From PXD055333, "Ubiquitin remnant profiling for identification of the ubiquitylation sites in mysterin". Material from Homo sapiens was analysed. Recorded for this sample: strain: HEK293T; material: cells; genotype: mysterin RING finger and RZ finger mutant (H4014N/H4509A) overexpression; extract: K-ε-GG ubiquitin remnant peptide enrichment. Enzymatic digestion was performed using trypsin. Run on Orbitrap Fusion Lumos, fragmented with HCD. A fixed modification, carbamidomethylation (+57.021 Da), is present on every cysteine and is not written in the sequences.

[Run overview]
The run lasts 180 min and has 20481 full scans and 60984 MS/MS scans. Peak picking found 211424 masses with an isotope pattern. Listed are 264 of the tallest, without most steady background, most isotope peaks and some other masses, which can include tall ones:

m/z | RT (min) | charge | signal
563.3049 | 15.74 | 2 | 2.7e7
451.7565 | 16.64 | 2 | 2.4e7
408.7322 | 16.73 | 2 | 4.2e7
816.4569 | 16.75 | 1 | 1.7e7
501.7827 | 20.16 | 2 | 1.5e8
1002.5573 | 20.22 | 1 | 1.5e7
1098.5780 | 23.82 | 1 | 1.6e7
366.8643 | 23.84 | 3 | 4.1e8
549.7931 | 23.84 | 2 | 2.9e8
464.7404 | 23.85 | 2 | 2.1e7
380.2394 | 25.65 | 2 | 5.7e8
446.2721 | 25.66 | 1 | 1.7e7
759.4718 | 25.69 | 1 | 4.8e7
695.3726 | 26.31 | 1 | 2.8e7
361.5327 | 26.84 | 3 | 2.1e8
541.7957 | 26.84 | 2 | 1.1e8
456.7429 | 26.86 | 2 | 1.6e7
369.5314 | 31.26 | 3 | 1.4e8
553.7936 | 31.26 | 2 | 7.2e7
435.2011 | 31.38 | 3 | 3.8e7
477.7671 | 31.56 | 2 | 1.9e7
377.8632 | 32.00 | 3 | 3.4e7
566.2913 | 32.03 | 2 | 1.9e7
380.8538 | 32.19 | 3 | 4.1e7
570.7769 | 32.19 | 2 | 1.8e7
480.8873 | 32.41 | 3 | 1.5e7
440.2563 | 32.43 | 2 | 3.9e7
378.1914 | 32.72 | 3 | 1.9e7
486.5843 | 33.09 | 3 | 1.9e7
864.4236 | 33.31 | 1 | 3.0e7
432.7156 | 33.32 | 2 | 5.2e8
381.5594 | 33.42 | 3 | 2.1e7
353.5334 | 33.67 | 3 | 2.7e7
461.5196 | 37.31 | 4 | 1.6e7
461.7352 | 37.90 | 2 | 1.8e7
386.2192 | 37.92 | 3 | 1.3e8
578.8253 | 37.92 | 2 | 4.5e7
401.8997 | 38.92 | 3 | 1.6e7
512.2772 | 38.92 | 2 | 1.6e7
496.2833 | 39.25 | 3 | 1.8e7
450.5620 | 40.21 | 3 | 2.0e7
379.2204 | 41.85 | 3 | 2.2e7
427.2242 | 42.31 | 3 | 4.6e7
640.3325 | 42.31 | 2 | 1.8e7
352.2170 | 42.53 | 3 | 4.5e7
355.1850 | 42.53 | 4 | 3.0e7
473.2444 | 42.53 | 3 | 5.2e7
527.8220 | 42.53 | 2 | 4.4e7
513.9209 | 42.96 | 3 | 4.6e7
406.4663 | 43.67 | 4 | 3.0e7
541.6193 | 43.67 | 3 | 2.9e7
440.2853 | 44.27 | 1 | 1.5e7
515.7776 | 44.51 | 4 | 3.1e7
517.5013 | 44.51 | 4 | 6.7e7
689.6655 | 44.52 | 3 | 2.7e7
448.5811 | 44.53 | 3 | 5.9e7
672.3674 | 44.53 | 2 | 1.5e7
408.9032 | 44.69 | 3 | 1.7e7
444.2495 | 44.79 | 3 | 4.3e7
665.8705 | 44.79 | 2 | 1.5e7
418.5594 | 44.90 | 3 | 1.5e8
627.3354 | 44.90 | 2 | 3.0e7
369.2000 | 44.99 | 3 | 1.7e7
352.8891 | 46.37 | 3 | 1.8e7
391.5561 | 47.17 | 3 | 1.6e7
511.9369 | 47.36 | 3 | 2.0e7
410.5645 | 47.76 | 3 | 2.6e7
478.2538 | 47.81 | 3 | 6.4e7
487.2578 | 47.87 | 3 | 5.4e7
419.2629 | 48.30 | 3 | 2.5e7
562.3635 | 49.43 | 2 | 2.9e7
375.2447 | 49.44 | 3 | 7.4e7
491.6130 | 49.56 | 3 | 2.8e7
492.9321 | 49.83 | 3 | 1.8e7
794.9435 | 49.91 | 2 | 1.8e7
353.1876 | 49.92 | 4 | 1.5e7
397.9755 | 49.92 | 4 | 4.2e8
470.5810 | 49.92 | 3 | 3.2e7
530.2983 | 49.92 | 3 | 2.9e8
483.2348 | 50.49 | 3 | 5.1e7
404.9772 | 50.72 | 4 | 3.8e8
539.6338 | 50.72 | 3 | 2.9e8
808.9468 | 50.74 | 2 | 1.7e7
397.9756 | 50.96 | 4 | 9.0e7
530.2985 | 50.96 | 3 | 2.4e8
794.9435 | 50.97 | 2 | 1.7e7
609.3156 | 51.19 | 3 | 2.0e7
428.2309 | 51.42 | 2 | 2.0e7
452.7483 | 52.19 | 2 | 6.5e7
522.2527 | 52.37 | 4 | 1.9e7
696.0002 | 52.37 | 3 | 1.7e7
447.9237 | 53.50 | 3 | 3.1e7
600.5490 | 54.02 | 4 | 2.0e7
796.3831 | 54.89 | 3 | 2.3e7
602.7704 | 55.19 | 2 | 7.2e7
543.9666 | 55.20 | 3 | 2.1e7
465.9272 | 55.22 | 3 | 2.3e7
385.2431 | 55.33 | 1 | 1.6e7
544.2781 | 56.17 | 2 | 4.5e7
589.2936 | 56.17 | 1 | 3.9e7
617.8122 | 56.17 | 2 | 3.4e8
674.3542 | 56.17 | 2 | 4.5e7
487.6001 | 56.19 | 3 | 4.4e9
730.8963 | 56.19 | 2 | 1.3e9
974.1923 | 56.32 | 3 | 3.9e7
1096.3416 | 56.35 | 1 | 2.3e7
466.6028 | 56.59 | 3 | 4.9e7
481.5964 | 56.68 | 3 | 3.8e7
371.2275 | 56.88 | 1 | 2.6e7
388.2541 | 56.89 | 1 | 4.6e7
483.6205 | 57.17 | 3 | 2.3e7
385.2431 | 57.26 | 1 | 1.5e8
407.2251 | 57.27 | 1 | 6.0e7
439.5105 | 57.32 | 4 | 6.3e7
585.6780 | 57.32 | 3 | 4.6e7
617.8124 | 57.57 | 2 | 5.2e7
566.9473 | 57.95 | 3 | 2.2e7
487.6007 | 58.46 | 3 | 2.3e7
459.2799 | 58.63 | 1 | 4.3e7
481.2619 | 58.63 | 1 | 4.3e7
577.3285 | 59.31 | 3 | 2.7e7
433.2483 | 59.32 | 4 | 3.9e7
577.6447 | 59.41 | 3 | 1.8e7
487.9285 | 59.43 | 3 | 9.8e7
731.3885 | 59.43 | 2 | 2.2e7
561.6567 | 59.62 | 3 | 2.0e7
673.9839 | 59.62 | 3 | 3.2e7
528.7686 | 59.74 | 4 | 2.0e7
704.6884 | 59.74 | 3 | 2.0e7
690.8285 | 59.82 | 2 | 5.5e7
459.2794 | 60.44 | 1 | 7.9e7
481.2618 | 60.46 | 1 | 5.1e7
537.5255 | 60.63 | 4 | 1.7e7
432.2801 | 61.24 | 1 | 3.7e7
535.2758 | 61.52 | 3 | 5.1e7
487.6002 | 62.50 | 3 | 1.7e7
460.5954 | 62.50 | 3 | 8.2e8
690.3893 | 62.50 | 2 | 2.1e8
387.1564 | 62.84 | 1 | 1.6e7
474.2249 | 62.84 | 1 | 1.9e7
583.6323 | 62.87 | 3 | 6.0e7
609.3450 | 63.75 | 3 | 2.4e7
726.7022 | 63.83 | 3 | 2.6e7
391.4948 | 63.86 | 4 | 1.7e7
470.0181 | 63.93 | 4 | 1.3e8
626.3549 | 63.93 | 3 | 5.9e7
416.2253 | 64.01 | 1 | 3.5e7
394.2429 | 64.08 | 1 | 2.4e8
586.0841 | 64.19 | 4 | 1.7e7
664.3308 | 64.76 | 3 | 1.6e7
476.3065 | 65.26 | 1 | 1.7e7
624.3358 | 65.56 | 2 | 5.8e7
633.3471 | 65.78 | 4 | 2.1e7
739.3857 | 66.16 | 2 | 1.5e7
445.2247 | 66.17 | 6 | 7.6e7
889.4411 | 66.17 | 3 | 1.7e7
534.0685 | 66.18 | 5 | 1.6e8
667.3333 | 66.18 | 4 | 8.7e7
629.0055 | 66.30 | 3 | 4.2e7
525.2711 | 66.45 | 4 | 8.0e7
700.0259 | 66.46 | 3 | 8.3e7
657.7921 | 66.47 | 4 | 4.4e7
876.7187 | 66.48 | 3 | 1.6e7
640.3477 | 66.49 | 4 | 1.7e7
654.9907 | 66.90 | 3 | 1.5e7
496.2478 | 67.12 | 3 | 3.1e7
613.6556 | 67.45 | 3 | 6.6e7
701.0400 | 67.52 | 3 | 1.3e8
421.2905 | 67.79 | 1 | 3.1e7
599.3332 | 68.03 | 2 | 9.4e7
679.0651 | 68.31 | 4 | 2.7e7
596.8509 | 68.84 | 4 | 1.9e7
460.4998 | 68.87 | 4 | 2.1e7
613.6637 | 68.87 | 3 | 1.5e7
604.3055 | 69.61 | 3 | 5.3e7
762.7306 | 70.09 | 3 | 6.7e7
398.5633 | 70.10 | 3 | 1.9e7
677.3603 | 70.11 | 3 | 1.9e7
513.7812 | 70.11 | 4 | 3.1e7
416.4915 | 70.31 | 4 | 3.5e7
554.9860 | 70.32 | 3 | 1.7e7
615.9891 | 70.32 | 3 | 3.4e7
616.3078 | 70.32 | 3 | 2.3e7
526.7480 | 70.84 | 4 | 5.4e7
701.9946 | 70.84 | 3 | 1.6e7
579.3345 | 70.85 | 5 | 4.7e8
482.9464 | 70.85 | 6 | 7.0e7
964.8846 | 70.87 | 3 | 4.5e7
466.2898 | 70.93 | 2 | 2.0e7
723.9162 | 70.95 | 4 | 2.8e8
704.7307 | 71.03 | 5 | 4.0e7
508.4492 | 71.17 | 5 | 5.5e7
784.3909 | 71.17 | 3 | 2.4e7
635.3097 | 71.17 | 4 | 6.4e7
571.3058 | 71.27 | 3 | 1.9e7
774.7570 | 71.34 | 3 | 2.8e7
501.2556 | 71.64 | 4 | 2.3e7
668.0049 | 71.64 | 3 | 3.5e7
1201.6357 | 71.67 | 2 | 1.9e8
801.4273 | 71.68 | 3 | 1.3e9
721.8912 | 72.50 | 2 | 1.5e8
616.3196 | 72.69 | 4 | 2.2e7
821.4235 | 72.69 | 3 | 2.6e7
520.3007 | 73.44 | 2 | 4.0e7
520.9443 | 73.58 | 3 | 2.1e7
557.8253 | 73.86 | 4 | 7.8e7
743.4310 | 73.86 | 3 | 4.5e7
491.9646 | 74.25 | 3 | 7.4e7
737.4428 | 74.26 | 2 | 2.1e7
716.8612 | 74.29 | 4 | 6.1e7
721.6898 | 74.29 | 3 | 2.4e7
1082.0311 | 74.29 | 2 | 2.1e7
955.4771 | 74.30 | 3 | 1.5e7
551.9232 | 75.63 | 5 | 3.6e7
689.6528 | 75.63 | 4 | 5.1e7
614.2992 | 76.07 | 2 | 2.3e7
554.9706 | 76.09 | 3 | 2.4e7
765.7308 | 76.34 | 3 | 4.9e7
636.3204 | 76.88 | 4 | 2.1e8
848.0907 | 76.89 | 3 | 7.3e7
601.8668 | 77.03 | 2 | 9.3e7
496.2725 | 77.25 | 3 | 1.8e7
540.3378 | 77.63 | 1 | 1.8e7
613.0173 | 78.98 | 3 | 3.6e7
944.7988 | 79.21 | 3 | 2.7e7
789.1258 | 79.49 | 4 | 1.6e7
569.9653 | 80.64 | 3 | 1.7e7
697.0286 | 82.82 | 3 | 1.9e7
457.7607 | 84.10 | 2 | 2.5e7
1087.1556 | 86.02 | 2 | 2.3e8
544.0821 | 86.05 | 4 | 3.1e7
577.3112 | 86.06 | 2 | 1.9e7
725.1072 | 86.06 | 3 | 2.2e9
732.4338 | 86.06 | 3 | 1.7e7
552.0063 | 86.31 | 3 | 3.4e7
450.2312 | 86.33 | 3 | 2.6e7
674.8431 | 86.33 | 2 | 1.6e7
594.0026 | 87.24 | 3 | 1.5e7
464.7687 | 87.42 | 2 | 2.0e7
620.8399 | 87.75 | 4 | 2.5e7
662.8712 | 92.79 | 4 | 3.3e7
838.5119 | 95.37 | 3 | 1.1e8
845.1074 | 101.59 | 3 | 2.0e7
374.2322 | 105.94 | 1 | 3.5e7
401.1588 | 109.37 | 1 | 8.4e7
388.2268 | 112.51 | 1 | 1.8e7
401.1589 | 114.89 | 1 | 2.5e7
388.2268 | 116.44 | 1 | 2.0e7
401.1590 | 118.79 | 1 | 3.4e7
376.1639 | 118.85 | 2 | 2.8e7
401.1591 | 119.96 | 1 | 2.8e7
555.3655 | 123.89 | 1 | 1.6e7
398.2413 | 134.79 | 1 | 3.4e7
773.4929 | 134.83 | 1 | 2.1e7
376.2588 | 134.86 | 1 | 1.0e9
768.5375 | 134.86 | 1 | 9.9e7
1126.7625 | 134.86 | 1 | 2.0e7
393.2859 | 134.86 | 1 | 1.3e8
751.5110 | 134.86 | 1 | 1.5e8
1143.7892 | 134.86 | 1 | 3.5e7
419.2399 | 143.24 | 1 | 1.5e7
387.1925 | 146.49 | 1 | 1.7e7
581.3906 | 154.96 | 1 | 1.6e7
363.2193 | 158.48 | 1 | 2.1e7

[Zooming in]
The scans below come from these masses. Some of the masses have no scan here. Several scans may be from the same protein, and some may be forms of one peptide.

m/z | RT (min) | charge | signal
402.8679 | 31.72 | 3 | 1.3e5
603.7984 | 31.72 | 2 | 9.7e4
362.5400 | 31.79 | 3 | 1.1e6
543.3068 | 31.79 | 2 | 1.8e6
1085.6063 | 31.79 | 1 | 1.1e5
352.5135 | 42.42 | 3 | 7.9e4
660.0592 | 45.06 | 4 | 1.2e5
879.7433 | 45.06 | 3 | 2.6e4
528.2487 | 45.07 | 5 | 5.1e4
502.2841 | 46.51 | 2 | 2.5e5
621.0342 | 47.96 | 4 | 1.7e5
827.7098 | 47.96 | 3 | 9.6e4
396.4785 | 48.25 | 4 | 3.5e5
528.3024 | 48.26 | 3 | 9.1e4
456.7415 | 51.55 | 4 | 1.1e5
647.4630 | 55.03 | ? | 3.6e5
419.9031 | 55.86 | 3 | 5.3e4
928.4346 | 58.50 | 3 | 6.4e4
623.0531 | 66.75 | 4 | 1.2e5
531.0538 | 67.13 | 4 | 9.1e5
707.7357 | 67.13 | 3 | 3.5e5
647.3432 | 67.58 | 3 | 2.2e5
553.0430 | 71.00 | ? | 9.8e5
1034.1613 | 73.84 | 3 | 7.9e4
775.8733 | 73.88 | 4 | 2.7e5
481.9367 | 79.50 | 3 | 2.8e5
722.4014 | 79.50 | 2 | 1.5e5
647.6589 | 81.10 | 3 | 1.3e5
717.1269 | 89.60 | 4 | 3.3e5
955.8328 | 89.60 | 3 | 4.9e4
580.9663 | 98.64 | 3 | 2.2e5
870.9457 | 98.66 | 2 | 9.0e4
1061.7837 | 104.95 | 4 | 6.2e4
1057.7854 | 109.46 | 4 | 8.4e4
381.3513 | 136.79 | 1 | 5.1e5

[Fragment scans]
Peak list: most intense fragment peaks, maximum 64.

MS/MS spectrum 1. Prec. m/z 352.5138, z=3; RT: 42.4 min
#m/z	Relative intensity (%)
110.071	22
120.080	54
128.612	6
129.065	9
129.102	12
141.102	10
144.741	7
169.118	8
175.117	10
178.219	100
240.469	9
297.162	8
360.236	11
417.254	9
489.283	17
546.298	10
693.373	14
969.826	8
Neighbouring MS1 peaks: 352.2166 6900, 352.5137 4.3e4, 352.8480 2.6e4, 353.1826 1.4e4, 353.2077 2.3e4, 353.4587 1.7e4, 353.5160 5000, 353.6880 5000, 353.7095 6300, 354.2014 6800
Interpretation: TNFFEK[+114.0429]R
ID confidence: almost certain
Runners-up: nothing close
Identified fragments: 120.080 imm F; 693.373 y_4+; 175.117 y_1+; 546.298 y_3+; 417.254 y_2+

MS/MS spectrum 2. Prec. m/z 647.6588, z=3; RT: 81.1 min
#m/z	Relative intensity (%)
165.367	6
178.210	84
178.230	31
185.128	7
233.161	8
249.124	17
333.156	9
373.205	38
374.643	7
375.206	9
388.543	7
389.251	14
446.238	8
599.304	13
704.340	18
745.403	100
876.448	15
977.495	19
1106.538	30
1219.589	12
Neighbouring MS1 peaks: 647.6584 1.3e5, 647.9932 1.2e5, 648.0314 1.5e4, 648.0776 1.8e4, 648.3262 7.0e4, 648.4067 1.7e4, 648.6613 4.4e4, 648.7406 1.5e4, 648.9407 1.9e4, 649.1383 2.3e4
Interpretation: EFLFNAIETMPCVK[+114.0429]K
ID confidence: more likely than not
Runners-up: EFLFNAIETMPCVKK[+114.0429] [less likely]
Same sequence; the site is what is uncertain.
Identified fragments, assuming the first: 745.403 y_5+; 373.205 y_5++; 1106.538 y_8+; 977.495 y_7+; 704.340 b_6-H2O+; 249.124 a_2+; 876.448 y_6+; 389.251 y_2+; 333.156 int. FNA; 375.206 int. LFN; 446.238 int. LFNA; 185.128 int. AI

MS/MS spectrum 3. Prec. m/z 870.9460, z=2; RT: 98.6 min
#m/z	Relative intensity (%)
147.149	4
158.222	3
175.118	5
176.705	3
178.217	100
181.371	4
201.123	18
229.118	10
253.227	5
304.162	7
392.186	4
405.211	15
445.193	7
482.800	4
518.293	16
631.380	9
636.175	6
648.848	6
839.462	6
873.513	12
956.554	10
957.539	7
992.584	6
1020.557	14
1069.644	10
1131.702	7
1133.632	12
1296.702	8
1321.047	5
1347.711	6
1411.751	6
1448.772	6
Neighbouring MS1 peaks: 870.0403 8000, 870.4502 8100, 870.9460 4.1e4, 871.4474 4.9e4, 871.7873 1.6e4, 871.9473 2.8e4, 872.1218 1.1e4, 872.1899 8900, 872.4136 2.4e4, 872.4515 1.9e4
Interpretation: DLTDYLM[+15.9949]K[+114.0429]ILTER
ID confidence: almost certain
Runners-up: nothing close
Identified fragments: 201.123 a_2+; 518.293 y_4+; 405.211 y_3+; 1020.557 y_7+; 1133.632 y_8+; 873.513 y_6+; 956.554 y_7-CH4SO+; 1069.644 y_8-CH4SO+; 229.118 b_2+; 631.380 y_5+; 1296.702 y_9+; 445.193 b_4+; 304.162 y_2+; 1448.772 y_11-CH4SO+; 1411.751 y_10+; 648.848 y_9++; 175.118 y_1+

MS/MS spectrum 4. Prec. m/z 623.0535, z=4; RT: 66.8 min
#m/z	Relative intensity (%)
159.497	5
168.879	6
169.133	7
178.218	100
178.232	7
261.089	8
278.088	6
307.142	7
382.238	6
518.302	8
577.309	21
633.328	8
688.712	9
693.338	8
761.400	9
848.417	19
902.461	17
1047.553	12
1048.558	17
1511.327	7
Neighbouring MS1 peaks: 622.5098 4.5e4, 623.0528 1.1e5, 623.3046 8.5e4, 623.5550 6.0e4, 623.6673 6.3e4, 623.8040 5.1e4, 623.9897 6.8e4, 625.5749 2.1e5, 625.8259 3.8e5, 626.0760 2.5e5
Interpretation: MEGLECHVFIGGTPLSQDK[+114.0429]TR
ID confidence: highly likely
Runners-up: nothing close
Identified fragments: 848.417 y_6+; 518.302 y_3+; 633.328 y_4+; 261.089 b_2+

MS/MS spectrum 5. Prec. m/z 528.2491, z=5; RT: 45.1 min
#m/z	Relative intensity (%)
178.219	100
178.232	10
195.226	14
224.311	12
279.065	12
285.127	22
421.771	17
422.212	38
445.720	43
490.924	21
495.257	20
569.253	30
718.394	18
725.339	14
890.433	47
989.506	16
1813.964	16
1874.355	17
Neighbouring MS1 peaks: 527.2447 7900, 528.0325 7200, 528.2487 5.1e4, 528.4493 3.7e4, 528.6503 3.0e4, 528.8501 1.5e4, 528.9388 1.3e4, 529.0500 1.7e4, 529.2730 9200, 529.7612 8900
Interpretation: HQGVM[+15.9949]VGMGQK[+114.0429]DSYVGDEAQSKR
ID confidence: highly likely
Runners-up: nothing close
Identified fragments: 890.433 y_8+; 445.720 y_8++; 422.212 b_4+; 569.253 b_5+; 285.127 b_5++; 495.257 y_9++; 718.394 y_6+; 989.506 y_9+; 725.339 b_7+

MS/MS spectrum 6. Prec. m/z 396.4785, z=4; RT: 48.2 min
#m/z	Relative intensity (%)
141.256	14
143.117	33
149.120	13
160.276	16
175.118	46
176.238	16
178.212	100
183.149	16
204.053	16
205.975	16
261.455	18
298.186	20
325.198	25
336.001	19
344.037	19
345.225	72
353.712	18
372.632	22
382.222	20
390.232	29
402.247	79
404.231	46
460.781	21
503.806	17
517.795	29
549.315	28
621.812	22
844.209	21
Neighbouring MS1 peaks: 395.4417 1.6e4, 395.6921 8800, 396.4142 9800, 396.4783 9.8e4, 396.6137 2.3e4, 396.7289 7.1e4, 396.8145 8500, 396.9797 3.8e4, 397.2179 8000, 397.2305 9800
Interpretation: RK[+114.0429]HLGTLNFGGIR
ID confidence: almost certain
Runners-up: nothing close
Identified fragments: 402.247 y_4+; 345.225 y_3+; 175.118 y_1+; 404.231 b_6++; 517.795 b_8++; 549.315 y_5+; 325.198 b_4++; 460.781 b_7++; 382.222 b_2-NH3+; 353.712 b_5++

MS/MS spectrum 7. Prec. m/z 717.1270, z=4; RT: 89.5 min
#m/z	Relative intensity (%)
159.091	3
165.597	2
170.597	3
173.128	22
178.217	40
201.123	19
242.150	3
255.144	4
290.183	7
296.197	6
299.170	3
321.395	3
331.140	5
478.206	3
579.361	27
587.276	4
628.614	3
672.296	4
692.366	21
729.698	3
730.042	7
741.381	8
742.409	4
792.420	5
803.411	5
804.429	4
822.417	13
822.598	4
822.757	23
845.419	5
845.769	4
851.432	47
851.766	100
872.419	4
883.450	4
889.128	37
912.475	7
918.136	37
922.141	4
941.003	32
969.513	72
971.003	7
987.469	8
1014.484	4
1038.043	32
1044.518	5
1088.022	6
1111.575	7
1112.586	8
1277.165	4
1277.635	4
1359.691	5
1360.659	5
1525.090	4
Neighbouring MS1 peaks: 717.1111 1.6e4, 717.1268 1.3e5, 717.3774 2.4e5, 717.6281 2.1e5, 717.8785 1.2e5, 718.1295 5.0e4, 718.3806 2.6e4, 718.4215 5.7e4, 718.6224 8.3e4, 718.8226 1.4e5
Interpretation: LSISGWFHGPSLTRPPNYFEPPIPR
ID confidence: almost certain
Runners-up: nothing close
Identified fragments: 851.766 y_22+++ isotope; 969.513 y_17++; 851.432 y_22+++; 889.128 y_23+++; 918.136 y_24+++; 941.003 y_16++; 1038.043 y_18++; 579.361 y_5+; 822.757 y_21+++ isotope; 173.128 a_2+; 201.123 b_2+; 822.417 y_21+++; 741.381 y_19+++; 1111.575 y_19++; 290.183 y_5++; 296.197 b_3-H2O+; 803.411 y_20+++; 331.140 int. SGW; 792.420 y_13++; 255.144 y_2-NH3+; 478.206 int. SGWF; 159.091 imm W

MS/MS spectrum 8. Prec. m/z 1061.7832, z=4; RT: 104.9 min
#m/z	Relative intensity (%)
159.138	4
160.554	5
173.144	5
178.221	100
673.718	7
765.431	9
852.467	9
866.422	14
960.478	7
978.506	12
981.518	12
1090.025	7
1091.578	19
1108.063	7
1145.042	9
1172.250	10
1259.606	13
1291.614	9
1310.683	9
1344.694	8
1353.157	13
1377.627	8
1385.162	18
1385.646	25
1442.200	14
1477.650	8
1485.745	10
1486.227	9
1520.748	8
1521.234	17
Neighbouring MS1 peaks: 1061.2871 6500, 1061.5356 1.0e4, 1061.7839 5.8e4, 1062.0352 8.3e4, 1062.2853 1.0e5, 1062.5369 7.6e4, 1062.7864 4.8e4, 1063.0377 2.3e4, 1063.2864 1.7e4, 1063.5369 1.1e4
Interpretation: KYSVWIGGSILASLSTFQQM[+15.9949]WISKQEYDESGPSIVHR
ID confidence: highly likely
Runners-up: nothing close
Identified fragments: 1091.578 b_10+; 1385.162 y_23++; 866.422 y_15++; 1259.606 y_11+; 1353.157 y_23-CH4SO++; 978.506 b_9+; 981.518 y_9+; 852.467 y_8+; 765.431 y_7+; 1145.042 y_19-NH3++; 1520.748 y_26++; 960.478 b_9-H2O+

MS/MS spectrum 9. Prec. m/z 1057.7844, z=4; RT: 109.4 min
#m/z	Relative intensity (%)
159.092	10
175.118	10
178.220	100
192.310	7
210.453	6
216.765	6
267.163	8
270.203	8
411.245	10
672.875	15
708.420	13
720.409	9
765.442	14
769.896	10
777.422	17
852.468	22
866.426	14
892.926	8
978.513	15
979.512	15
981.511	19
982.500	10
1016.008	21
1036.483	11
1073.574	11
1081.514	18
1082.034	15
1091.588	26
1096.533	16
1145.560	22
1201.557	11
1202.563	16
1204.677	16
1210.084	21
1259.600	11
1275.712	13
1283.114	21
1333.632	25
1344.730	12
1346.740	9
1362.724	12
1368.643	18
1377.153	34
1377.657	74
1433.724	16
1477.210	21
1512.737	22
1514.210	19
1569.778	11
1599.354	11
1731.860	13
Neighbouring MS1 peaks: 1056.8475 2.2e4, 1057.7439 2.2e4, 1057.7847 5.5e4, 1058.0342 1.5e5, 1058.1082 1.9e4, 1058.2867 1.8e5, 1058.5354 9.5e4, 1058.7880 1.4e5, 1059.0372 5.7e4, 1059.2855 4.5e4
Compared with scan 8, the neutral mass is about 16.00 Da lighter. The peaks in common include that scan's b_9+, b_10+, y_7+, y_8+, y_9+, y_11+ and y_15++. Shifted by that mass, divided by the ion's charge: that scan's y_23++ to 1377.153, y_26++ to 1512.737.
Interpretation: KYSVWIGGSILASLSTFQQMWISKQEYDESGPSIVHR
ID confidence: almost certain
Runners-up: nothing close
Identified fragments: 1377.657 y_23++ isotope; 1377.153 y_23++; 1091.588 b_10+; 1333.632 y_22++; 852.468 y_8+; 1512.737 y_26++; 1145.560 y_19++; 1016.008 y_17++; 1283.114 y_21++; 1477.210 y_25++; 981.511 y_9+; 1081.514 y_18++; 1368.643 y_23-NH3++; 777.422 b_6+; 1096.533 y_10+; 1204.677 b_11+; 979.512 b_9+ isotope; 672.875 b_13-H2O++; 978.513 b_9+; 866.426 y_15++; 765.442 y_7+; 1731.860 y_15+; 1275.712 b_12+; 708.420 y_6+; 1362.724 b_13+; 1344.730 b_13-H2O+; 1259.600 y_11+; 1073.574 b_10-H2O+; 159.092 imm W; 175.118 y_1+; 411.245 y_3+

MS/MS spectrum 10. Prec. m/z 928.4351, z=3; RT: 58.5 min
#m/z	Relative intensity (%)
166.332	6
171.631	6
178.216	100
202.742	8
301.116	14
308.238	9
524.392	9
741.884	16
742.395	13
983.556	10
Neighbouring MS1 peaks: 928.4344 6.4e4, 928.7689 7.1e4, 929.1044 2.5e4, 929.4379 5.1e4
Interpretation: DGQVQCLNCPEPK[+114.0429]CPSVATPGQVK
ID confidence: about even
Runners-up: DGQVQCLNCPEPKCPSVATPGQVK[+114.0429] [less likely]
Same sequence; the site is what is uncertain.
Identified fragments, assuming the first: 741.884 y_13++; 301.116 b_3+; 983.556 y_10+

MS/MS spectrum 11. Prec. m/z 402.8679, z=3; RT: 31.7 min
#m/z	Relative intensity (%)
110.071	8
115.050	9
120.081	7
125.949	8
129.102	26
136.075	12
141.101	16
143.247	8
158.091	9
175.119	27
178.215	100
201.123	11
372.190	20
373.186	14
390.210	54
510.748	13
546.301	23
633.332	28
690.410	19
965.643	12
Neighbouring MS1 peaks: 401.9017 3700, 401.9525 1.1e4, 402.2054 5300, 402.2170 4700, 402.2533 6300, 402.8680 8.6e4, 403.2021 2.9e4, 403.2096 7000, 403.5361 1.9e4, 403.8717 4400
Interpretation: K[+114.0429]EMASGVNTR
ID confidence: almost certain
Runners-up: nothing close
Identified fragments: 390.210 y_3+; 633.332 y_6+; 175.119 y_1+; 546.301 y_5+; 372.190 b_2+; 373.186 y_3-NH3+; 158.091 y_1-NH3+

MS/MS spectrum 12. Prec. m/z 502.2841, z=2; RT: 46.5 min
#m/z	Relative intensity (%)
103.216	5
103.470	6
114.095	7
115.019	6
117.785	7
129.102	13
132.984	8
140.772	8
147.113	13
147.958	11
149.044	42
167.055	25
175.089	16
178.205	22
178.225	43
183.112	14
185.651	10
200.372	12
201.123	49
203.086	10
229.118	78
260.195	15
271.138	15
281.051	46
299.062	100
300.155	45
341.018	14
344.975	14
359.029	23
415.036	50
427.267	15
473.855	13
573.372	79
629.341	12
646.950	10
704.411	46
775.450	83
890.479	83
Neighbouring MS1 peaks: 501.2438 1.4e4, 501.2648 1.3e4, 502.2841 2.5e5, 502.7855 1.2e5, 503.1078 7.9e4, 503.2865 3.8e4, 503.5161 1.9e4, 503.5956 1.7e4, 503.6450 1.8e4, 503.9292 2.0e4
Interpretation: LDAMAK[+114.0429]LK
ID confidence: almost certain
Runners-up: nothing close
Identified fragments: 775.450 y_6+; 890.479 y_7+; 573.372 y_4+; 229.118 b_2+; 201.123 a_2+; 704.411 y_5+; 300.155 b_3+; 175.089 int. AM-CO; 427.267 int. AK[+114.0429]L; 260.195 y_2+; 147.113 y_1+; 129.102 y_1-H2O+; 203.086 int. AM

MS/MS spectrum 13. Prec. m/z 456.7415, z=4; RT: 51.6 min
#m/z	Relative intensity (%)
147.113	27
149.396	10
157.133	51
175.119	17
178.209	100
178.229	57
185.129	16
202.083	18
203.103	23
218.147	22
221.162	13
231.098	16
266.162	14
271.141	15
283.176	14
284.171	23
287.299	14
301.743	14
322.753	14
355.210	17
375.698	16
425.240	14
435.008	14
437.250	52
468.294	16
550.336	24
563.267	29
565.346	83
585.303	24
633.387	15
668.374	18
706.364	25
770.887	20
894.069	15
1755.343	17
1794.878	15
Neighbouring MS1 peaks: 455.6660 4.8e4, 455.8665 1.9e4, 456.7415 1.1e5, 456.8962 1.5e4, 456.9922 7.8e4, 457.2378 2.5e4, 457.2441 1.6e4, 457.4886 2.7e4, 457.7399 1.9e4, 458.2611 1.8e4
Interpretation: QYYK[+114.0429]VVNSYPLAHK
ID confidence: highly likely
Runners-up: nothing close
Identified fragments: 565.346 y_5+; 147.113 y_1+; 284.171 y_2+; 770.887 b_12++; 355.210 y_3+; 468.294 y_4+; 283.176 y_5++; 266.162 y_2-H2O+

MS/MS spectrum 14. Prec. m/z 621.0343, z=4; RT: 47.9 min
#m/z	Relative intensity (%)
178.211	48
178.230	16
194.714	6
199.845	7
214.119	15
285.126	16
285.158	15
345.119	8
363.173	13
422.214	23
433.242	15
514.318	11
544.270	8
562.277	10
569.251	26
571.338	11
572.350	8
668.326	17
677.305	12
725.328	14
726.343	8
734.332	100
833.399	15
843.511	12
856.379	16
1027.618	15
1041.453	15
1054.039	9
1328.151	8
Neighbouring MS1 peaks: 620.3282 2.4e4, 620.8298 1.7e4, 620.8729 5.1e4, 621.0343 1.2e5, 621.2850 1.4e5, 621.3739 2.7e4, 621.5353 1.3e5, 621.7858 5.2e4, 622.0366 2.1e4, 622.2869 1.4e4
Compared with scan 5, this peptide measures about 156.10 Da lighter. Recurring here: scan 5's b_4+, b_5+, b_5++ and b_7+. Moved by the same mass: scan 5's y_8+ to 734.332 (y_7+ here), y_9+ to 833.399 (y_8+ here).
Interpretation: HQGVM[+15.9949]VGMGQK[+114.0429]DSYVGDEAQSK
ID confidence: almost certain
Runners-up: nothing close
Identified fragments: 734.332 y_7+; 569.251 b_5+; 422.214 b_4+; 668.326 b_6+; 285.126 b_5++; 856.379 b_8+; 433.242 y_4+; 833.399 y_8+; 1041.453 b_10+; 725.328 b_7+; 363.173 b_7++; 677.305 y_6+; 562.277 y_5+; 544.270 y_5-H2O+

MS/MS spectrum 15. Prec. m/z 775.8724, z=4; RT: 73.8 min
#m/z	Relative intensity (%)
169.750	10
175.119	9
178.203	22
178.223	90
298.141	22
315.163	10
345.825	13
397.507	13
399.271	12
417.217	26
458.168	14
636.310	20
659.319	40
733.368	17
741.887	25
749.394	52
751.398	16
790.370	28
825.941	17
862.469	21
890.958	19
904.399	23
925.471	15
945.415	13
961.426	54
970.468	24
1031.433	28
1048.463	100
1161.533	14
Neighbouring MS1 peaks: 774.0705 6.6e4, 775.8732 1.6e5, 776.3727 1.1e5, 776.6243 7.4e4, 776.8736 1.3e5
Interpretation: AQHLADILSSK[+114.0429]GFPAECISGNMNQNQR
ID confidence: almost certain
Runners-up: nothing close
Identified fragments: 1048.463 y_9+; 961.426 y_8+; 749.394 b_7+; 659.319 y_5+; 1031.433 y_9-NH3+; 790.370 y_6+; 417.217 y_3+; 741.887 b_13++; 970.468 b_17++; 904.399 y_7+; 298.141 int. PAE; 862.469 b_8+; 636.310 b_6+; 733.368 b_13-NH3++; 825.941 b_15++; 458.168 int. PAEC; 1161.533 y_10+; 175.119 y_1+

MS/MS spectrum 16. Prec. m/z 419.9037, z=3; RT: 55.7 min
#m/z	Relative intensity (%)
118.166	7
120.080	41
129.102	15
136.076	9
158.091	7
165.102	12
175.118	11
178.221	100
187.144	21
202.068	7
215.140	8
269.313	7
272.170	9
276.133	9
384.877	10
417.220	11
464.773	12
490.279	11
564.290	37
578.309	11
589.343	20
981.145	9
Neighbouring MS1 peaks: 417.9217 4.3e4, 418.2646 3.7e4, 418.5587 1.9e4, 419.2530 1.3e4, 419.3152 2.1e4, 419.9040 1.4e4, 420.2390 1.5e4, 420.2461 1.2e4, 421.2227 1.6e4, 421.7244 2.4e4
Interpretation: TIDPK[+114.0429]VAFPR
ID confidence: almost certain
Runners-up: nothing close
Identified fragments: 120.080 imm F; 187.144 a_2+; 589.343 y_5+; 464.773 y_7++; 175.118 y_1+; 490.279 y_4+; 272.170 y_2+; 215.140 b_2+; 158.091 y_1-NH3+

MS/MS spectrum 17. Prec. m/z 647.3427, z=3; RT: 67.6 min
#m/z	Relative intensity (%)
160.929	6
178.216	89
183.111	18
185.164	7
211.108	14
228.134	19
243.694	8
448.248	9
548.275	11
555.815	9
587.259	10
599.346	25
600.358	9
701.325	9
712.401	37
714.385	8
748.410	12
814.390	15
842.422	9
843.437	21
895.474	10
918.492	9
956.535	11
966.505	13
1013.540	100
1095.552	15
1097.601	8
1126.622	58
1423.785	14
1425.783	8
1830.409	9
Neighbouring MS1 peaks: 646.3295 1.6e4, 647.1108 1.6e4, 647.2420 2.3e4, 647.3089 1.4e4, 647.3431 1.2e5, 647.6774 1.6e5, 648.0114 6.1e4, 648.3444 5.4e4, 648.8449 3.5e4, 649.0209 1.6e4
Interpretation: LNSSDPSLIGLK[+114.0429]QYYK
ID confidence: more likely than not
Runners-up: LNSSDPSLIGLKQYYK[+114.0429] [less likely]
Same sequence; the site is what is uncertain.
Identified fragments, assuming the first: 1013.540 y_7+; 1126.622 y_8+; 712.401 y_11++; 843.437 y_5+; 228.134 b_2+; 814.390 b_8+; 211.108 b_2-NH3+; 1423.785 y_11+; 966.505 b_10-H2O+; 956.535 y_6+; 1097.601 b_11+

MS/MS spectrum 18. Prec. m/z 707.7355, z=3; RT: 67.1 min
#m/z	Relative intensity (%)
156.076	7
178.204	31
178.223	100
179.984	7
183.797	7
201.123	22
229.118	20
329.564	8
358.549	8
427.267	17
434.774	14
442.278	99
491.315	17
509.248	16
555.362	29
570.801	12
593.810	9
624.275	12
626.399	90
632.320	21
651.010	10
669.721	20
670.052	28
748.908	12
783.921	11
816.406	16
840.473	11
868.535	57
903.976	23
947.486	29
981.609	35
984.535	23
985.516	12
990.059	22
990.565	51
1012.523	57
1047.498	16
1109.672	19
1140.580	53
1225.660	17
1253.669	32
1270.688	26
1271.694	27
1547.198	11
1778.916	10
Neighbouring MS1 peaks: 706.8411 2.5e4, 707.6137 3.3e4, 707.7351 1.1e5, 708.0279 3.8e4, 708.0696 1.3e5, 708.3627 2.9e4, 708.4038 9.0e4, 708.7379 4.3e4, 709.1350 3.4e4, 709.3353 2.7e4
Interpretation: AAGFERPSPVQLK[+114.0429]AIPLGR
ID confidence: almost certain
Runners-up: nothing close
Identified fragments: 442.278 y_4+; 626.399 y_6+; 1012.523 b_10+; 868.535 y_7+; 1140.580 b_11+; 990.565 y_17++ isotope; 981.609 y_8+; 1253.669 b_12+; 555.362 y_5+; 984.535 a_10+; 990.059 y_17++; 632.320 b_6+; 1109.672 y_9+; 427.267 int. LK[+114.0429]A; 491.315 y_8++; 816.406 b_8+; 434.774 y_7++; 570.801 b_11++; 783.921 b_14++; 840.473 b_15++

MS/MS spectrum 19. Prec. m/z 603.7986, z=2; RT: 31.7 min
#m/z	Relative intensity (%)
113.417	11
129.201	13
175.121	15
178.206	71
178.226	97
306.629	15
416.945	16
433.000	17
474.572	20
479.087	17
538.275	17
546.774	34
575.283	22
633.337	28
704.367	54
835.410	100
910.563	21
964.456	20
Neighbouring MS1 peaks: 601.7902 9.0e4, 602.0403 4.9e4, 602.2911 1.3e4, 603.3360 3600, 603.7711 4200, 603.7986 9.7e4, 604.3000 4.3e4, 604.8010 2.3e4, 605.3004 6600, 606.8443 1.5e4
Interpretation: K[+114.0429]EMASGVNTR
ID confidence: almost certain
Runners-up: nothing close
Identified fragments: 835.410 y_8+; 704.367 y_7+; 633.337 y_6+; 964.456 y_9+; 175.121 y_1+

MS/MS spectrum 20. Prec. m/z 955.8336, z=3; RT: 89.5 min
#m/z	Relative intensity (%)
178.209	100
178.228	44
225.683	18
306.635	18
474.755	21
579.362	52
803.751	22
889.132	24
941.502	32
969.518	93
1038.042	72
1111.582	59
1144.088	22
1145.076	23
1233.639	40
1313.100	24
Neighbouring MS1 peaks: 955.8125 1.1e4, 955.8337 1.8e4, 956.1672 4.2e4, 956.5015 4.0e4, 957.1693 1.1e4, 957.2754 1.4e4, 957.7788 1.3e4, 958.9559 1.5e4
Same neutral mass as scan 7, in a different charge state and at about the same time. The peaks in common include scan 7's y_5+, y_17++, y_18++, y_19++ and y_23+++.
Interpretation: LSISGWFHGPSLTRPPNYFEPPIPR
ID confidence: about even
Runners-up: nothing close
Identified fragments: 969.518 y_17++; 1038.042 y_18++; 1111.582 y_19++; 579.362 y_5+; 889.132 y_23+++

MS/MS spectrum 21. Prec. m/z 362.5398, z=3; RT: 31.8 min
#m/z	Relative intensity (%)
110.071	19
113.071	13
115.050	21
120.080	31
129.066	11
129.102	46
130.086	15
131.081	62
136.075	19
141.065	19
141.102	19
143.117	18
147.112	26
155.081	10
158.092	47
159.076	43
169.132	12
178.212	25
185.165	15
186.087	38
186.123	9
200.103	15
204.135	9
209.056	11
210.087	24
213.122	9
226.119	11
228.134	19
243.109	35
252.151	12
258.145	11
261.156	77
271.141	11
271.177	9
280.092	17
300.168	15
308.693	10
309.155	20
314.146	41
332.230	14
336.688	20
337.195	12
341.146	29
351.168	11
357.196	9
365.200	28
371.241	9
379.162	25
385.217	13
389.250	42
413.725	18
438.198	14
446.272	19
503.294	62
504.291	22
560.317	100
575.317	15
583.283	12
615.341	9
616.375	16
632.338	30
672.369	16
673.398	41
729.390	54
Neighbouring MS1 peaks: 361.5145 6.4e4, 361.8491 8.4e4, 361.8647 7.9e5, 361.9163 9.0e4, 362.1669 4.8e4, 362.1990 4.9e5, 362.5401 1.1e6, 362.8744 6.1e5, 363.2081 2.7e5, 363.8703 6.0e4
Interpretation: NAGAVIGK[+114.0429]GGK
ID confidence: almost certain
Runners-up: nothing close
Identified fragments: 560.317 y_5+; 261.156 y_3+; 131.081 y_3++; 503.294 y_4+; 158.092 a_2+; 129.102 y_1-H2O+; 673.398 y_6+; 314.146 b_4+; 186.087 b_2+; 243.109 b_3+; 147.112 y_1+; 228.134 int. GAV; 200.103 int. AGA; 130.086 y_1-NH3+; 252.151 y_4++; 204.135 y_2+; 186.123 y_2-H2O+

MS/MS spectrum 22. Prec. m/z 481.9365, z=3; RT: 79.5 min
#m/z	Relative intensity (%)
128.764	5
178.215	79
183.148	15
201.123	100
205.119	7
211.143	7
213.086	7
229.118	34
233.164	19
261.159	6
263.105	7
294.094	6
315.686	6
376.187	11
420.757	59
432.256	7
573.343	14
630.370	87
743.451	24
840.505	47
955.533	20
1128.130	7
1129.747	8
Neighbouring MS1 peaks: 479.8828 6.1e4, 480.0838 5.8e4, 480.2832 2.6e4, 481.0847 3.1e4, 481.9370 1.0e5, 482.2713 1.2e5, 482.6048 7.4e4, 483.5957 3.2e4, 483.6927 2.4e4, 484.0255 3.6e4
Interpretation: DLLFDPLGGVK[+114.0429]R
ID confidence: almost certain
Runners-up: nothing close
Identified fragments: 201.123 a_2+; 630.370 y_5+; 420.757 y_7++; 840.505 y_7+; 229.118 b_2+; 743.451 y_6+; 955.533 y_8+; 233.164 int. LF-CO; 183.148 int. PL-CO; 573.343 y_4+; 376.187 int. LFD; 263.105 int. FD; 211.143 int. PL; 213.086 int. DP; 261.159 int. LF; 315.686 y_5++

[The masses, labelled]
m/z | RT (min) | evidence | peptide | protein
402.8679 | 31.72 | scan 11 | K[+114.0429]EMASGVNTR | ATP6V0A1
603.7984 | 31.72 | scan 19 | K[+114.0429]EMASGVNTR | ATP6V0A1
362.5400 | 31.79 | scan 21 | NAGAVIGK[+114.0429]GGK | HNRNPK
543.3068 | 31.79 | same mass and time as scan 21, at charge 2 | NAGAVIGK[+114.0429]GGK | HNRNPK
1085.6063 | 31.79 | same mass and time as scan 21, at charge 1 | NAGAVIGK[+114.0429]GGK | HNRNPK
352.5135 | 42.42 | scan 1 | TNFFEK[+114.0429]R | RRM2 (or a close relative)
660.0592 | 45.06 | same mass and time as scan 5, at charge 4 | HQGVM[+15.9949]VGMGQK[+114.0429]DSYVGDEAQSKR | ACTG1 (or a close relative)
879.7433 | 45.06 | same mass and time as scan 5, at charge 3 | HQGVM[+15.9949]VGMGQK[+114.0429]DSYVGDEAQSKR | ACTG1 (or a close relative)
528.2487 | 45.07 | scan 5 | HQGVM[+15.9949]VGMGQK[+114.0429]DSYVGDEAQSKR | ACTG1 (or a close relative)
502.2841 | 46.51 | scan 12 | LDAMAK[+114.0429]LK | DDX20
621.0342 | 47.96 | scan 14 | HQGVM[+15.9949]VGMGQK[+114.0429]DSYVGDEAQSK | ACTG1 (or a close relative)
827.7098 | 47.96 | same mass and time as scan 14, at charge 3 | HQGVM[+15.9949]VGMGQK[+114.0429]DSYVGDEAQSK | ACTG1 (or a close relative)
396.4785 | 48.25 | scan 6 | RK[+114.0429]HLGTLNFGGIR | ATP6V0A1
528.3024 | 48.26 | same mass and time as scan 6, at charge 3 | RK[+114.0429]HLGTLNFGGIR | ATP6V0A1
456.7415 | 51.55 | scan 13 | QYYK[+114.0429]VVNSYPLAHK | DDX20
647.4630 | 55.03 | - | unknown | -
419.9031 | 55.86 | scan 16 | TIDPK[+114.0429]VAFPR | MSI1 (or a close relative)
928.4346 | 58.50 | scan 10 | DGQVQCLNCPEPK[+114.0429]CPSVATPGQVK (uncertain) | RNF14, if the peptide is right
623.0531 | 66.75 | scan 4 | MEGLECHVFIGGTPLSQDK[+114.0429]TR | DDX20
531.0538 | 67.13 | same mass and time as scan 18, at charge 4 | AAGFERPSPVQLK[+114.0429]AIPLGR | DDX20
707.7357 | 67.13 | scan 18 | AAGFERPSPVQLK[+114.0429]AIPLGR | DDX20
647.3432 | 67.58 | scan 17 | LNSSDPSLIGLK[+114.0429]QYYK (site uncertain) | DDX20
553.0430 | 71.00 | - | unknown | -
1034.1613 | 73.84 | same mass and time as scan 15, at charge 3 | AQHLADILSSK[+114.0429]GFPAECISGNMNQNQR | DDX20
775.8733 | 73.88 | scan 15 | AQHLADILSSK[+114.0429]GFPAECISGNMNQNQR | DDX20
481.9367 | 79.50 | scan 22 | DLLFDPLGGVK[+114.0429]R | ZC3H7B
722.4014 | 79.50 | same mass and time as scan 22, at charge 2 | DLLFDPLGGVK[+114.0429]R | ZC3H7B
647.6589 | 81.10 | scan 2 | EFLFNAIETMPCVK[+114.0429]K (site uncertain) | RRM2
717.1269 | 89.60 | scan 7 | LSISGWFHGPSLTRPPNYFEPPIPR | OGFOD1
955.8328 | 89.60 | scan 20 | LSISGWFHGPSLTRPPNYFEPPIPR (uncertain) | OGFOD1, if the peptide is right
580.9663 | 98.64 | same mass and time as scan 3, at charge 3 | DLTDYLM[+15.9949]K[+114.0429]ILTER | ACTG1 (or a close relative)
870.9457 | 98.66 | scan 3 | DLTDYLM[+15.9949]K[+114.0429]ILTER | ACTG1 (or a close relative)
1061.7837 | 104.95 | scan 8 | KYSVWIGGSILASLSTFQQM[+15.9949]WISKQEYDESGPSIVHR | ACTG1 (or a close relative)
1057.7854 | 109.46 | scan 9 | KYSVWIGGSILASLSTFQQMWISKQEYDESGPSIVHR | ACTG1 (or a close relative)
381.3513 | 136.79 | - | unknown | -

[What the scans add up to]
- Scans 1 and 2: 2 peptides of Ribonucleoside-diphosphate reductase subunit M2 (RRM2, P31350). These scans cover residues 191-205 and 359-365 of its 389 residues. 1 of the peptides could also come from a close relative.
- Scans 3, 5, 8, 9 and 14: 4 peptides of Actin, cytoplasmic 2 (ACTG1, P63261). These scans cover residues 40-62, 184-196 and 336-372 of its 375 residues. Each could also come from a close relative.
- Scans 4, 12, 13, 15, 17 and 18: 6 peptides of Probable ATP-dependent RNA helicase DDX20 (DDX20, Q9UHI6). These scans cover residues 79-97, 157-177, 266-291 and 322-356 of its 824 residues.
- Scans 6, 11 and 19: 2 peptides of V-type proton ATPase 116 kDa subunit a 1 (ATP6V0A1, Q93050). These scans cover residues 255-264 and 665-677 of its 837 residues.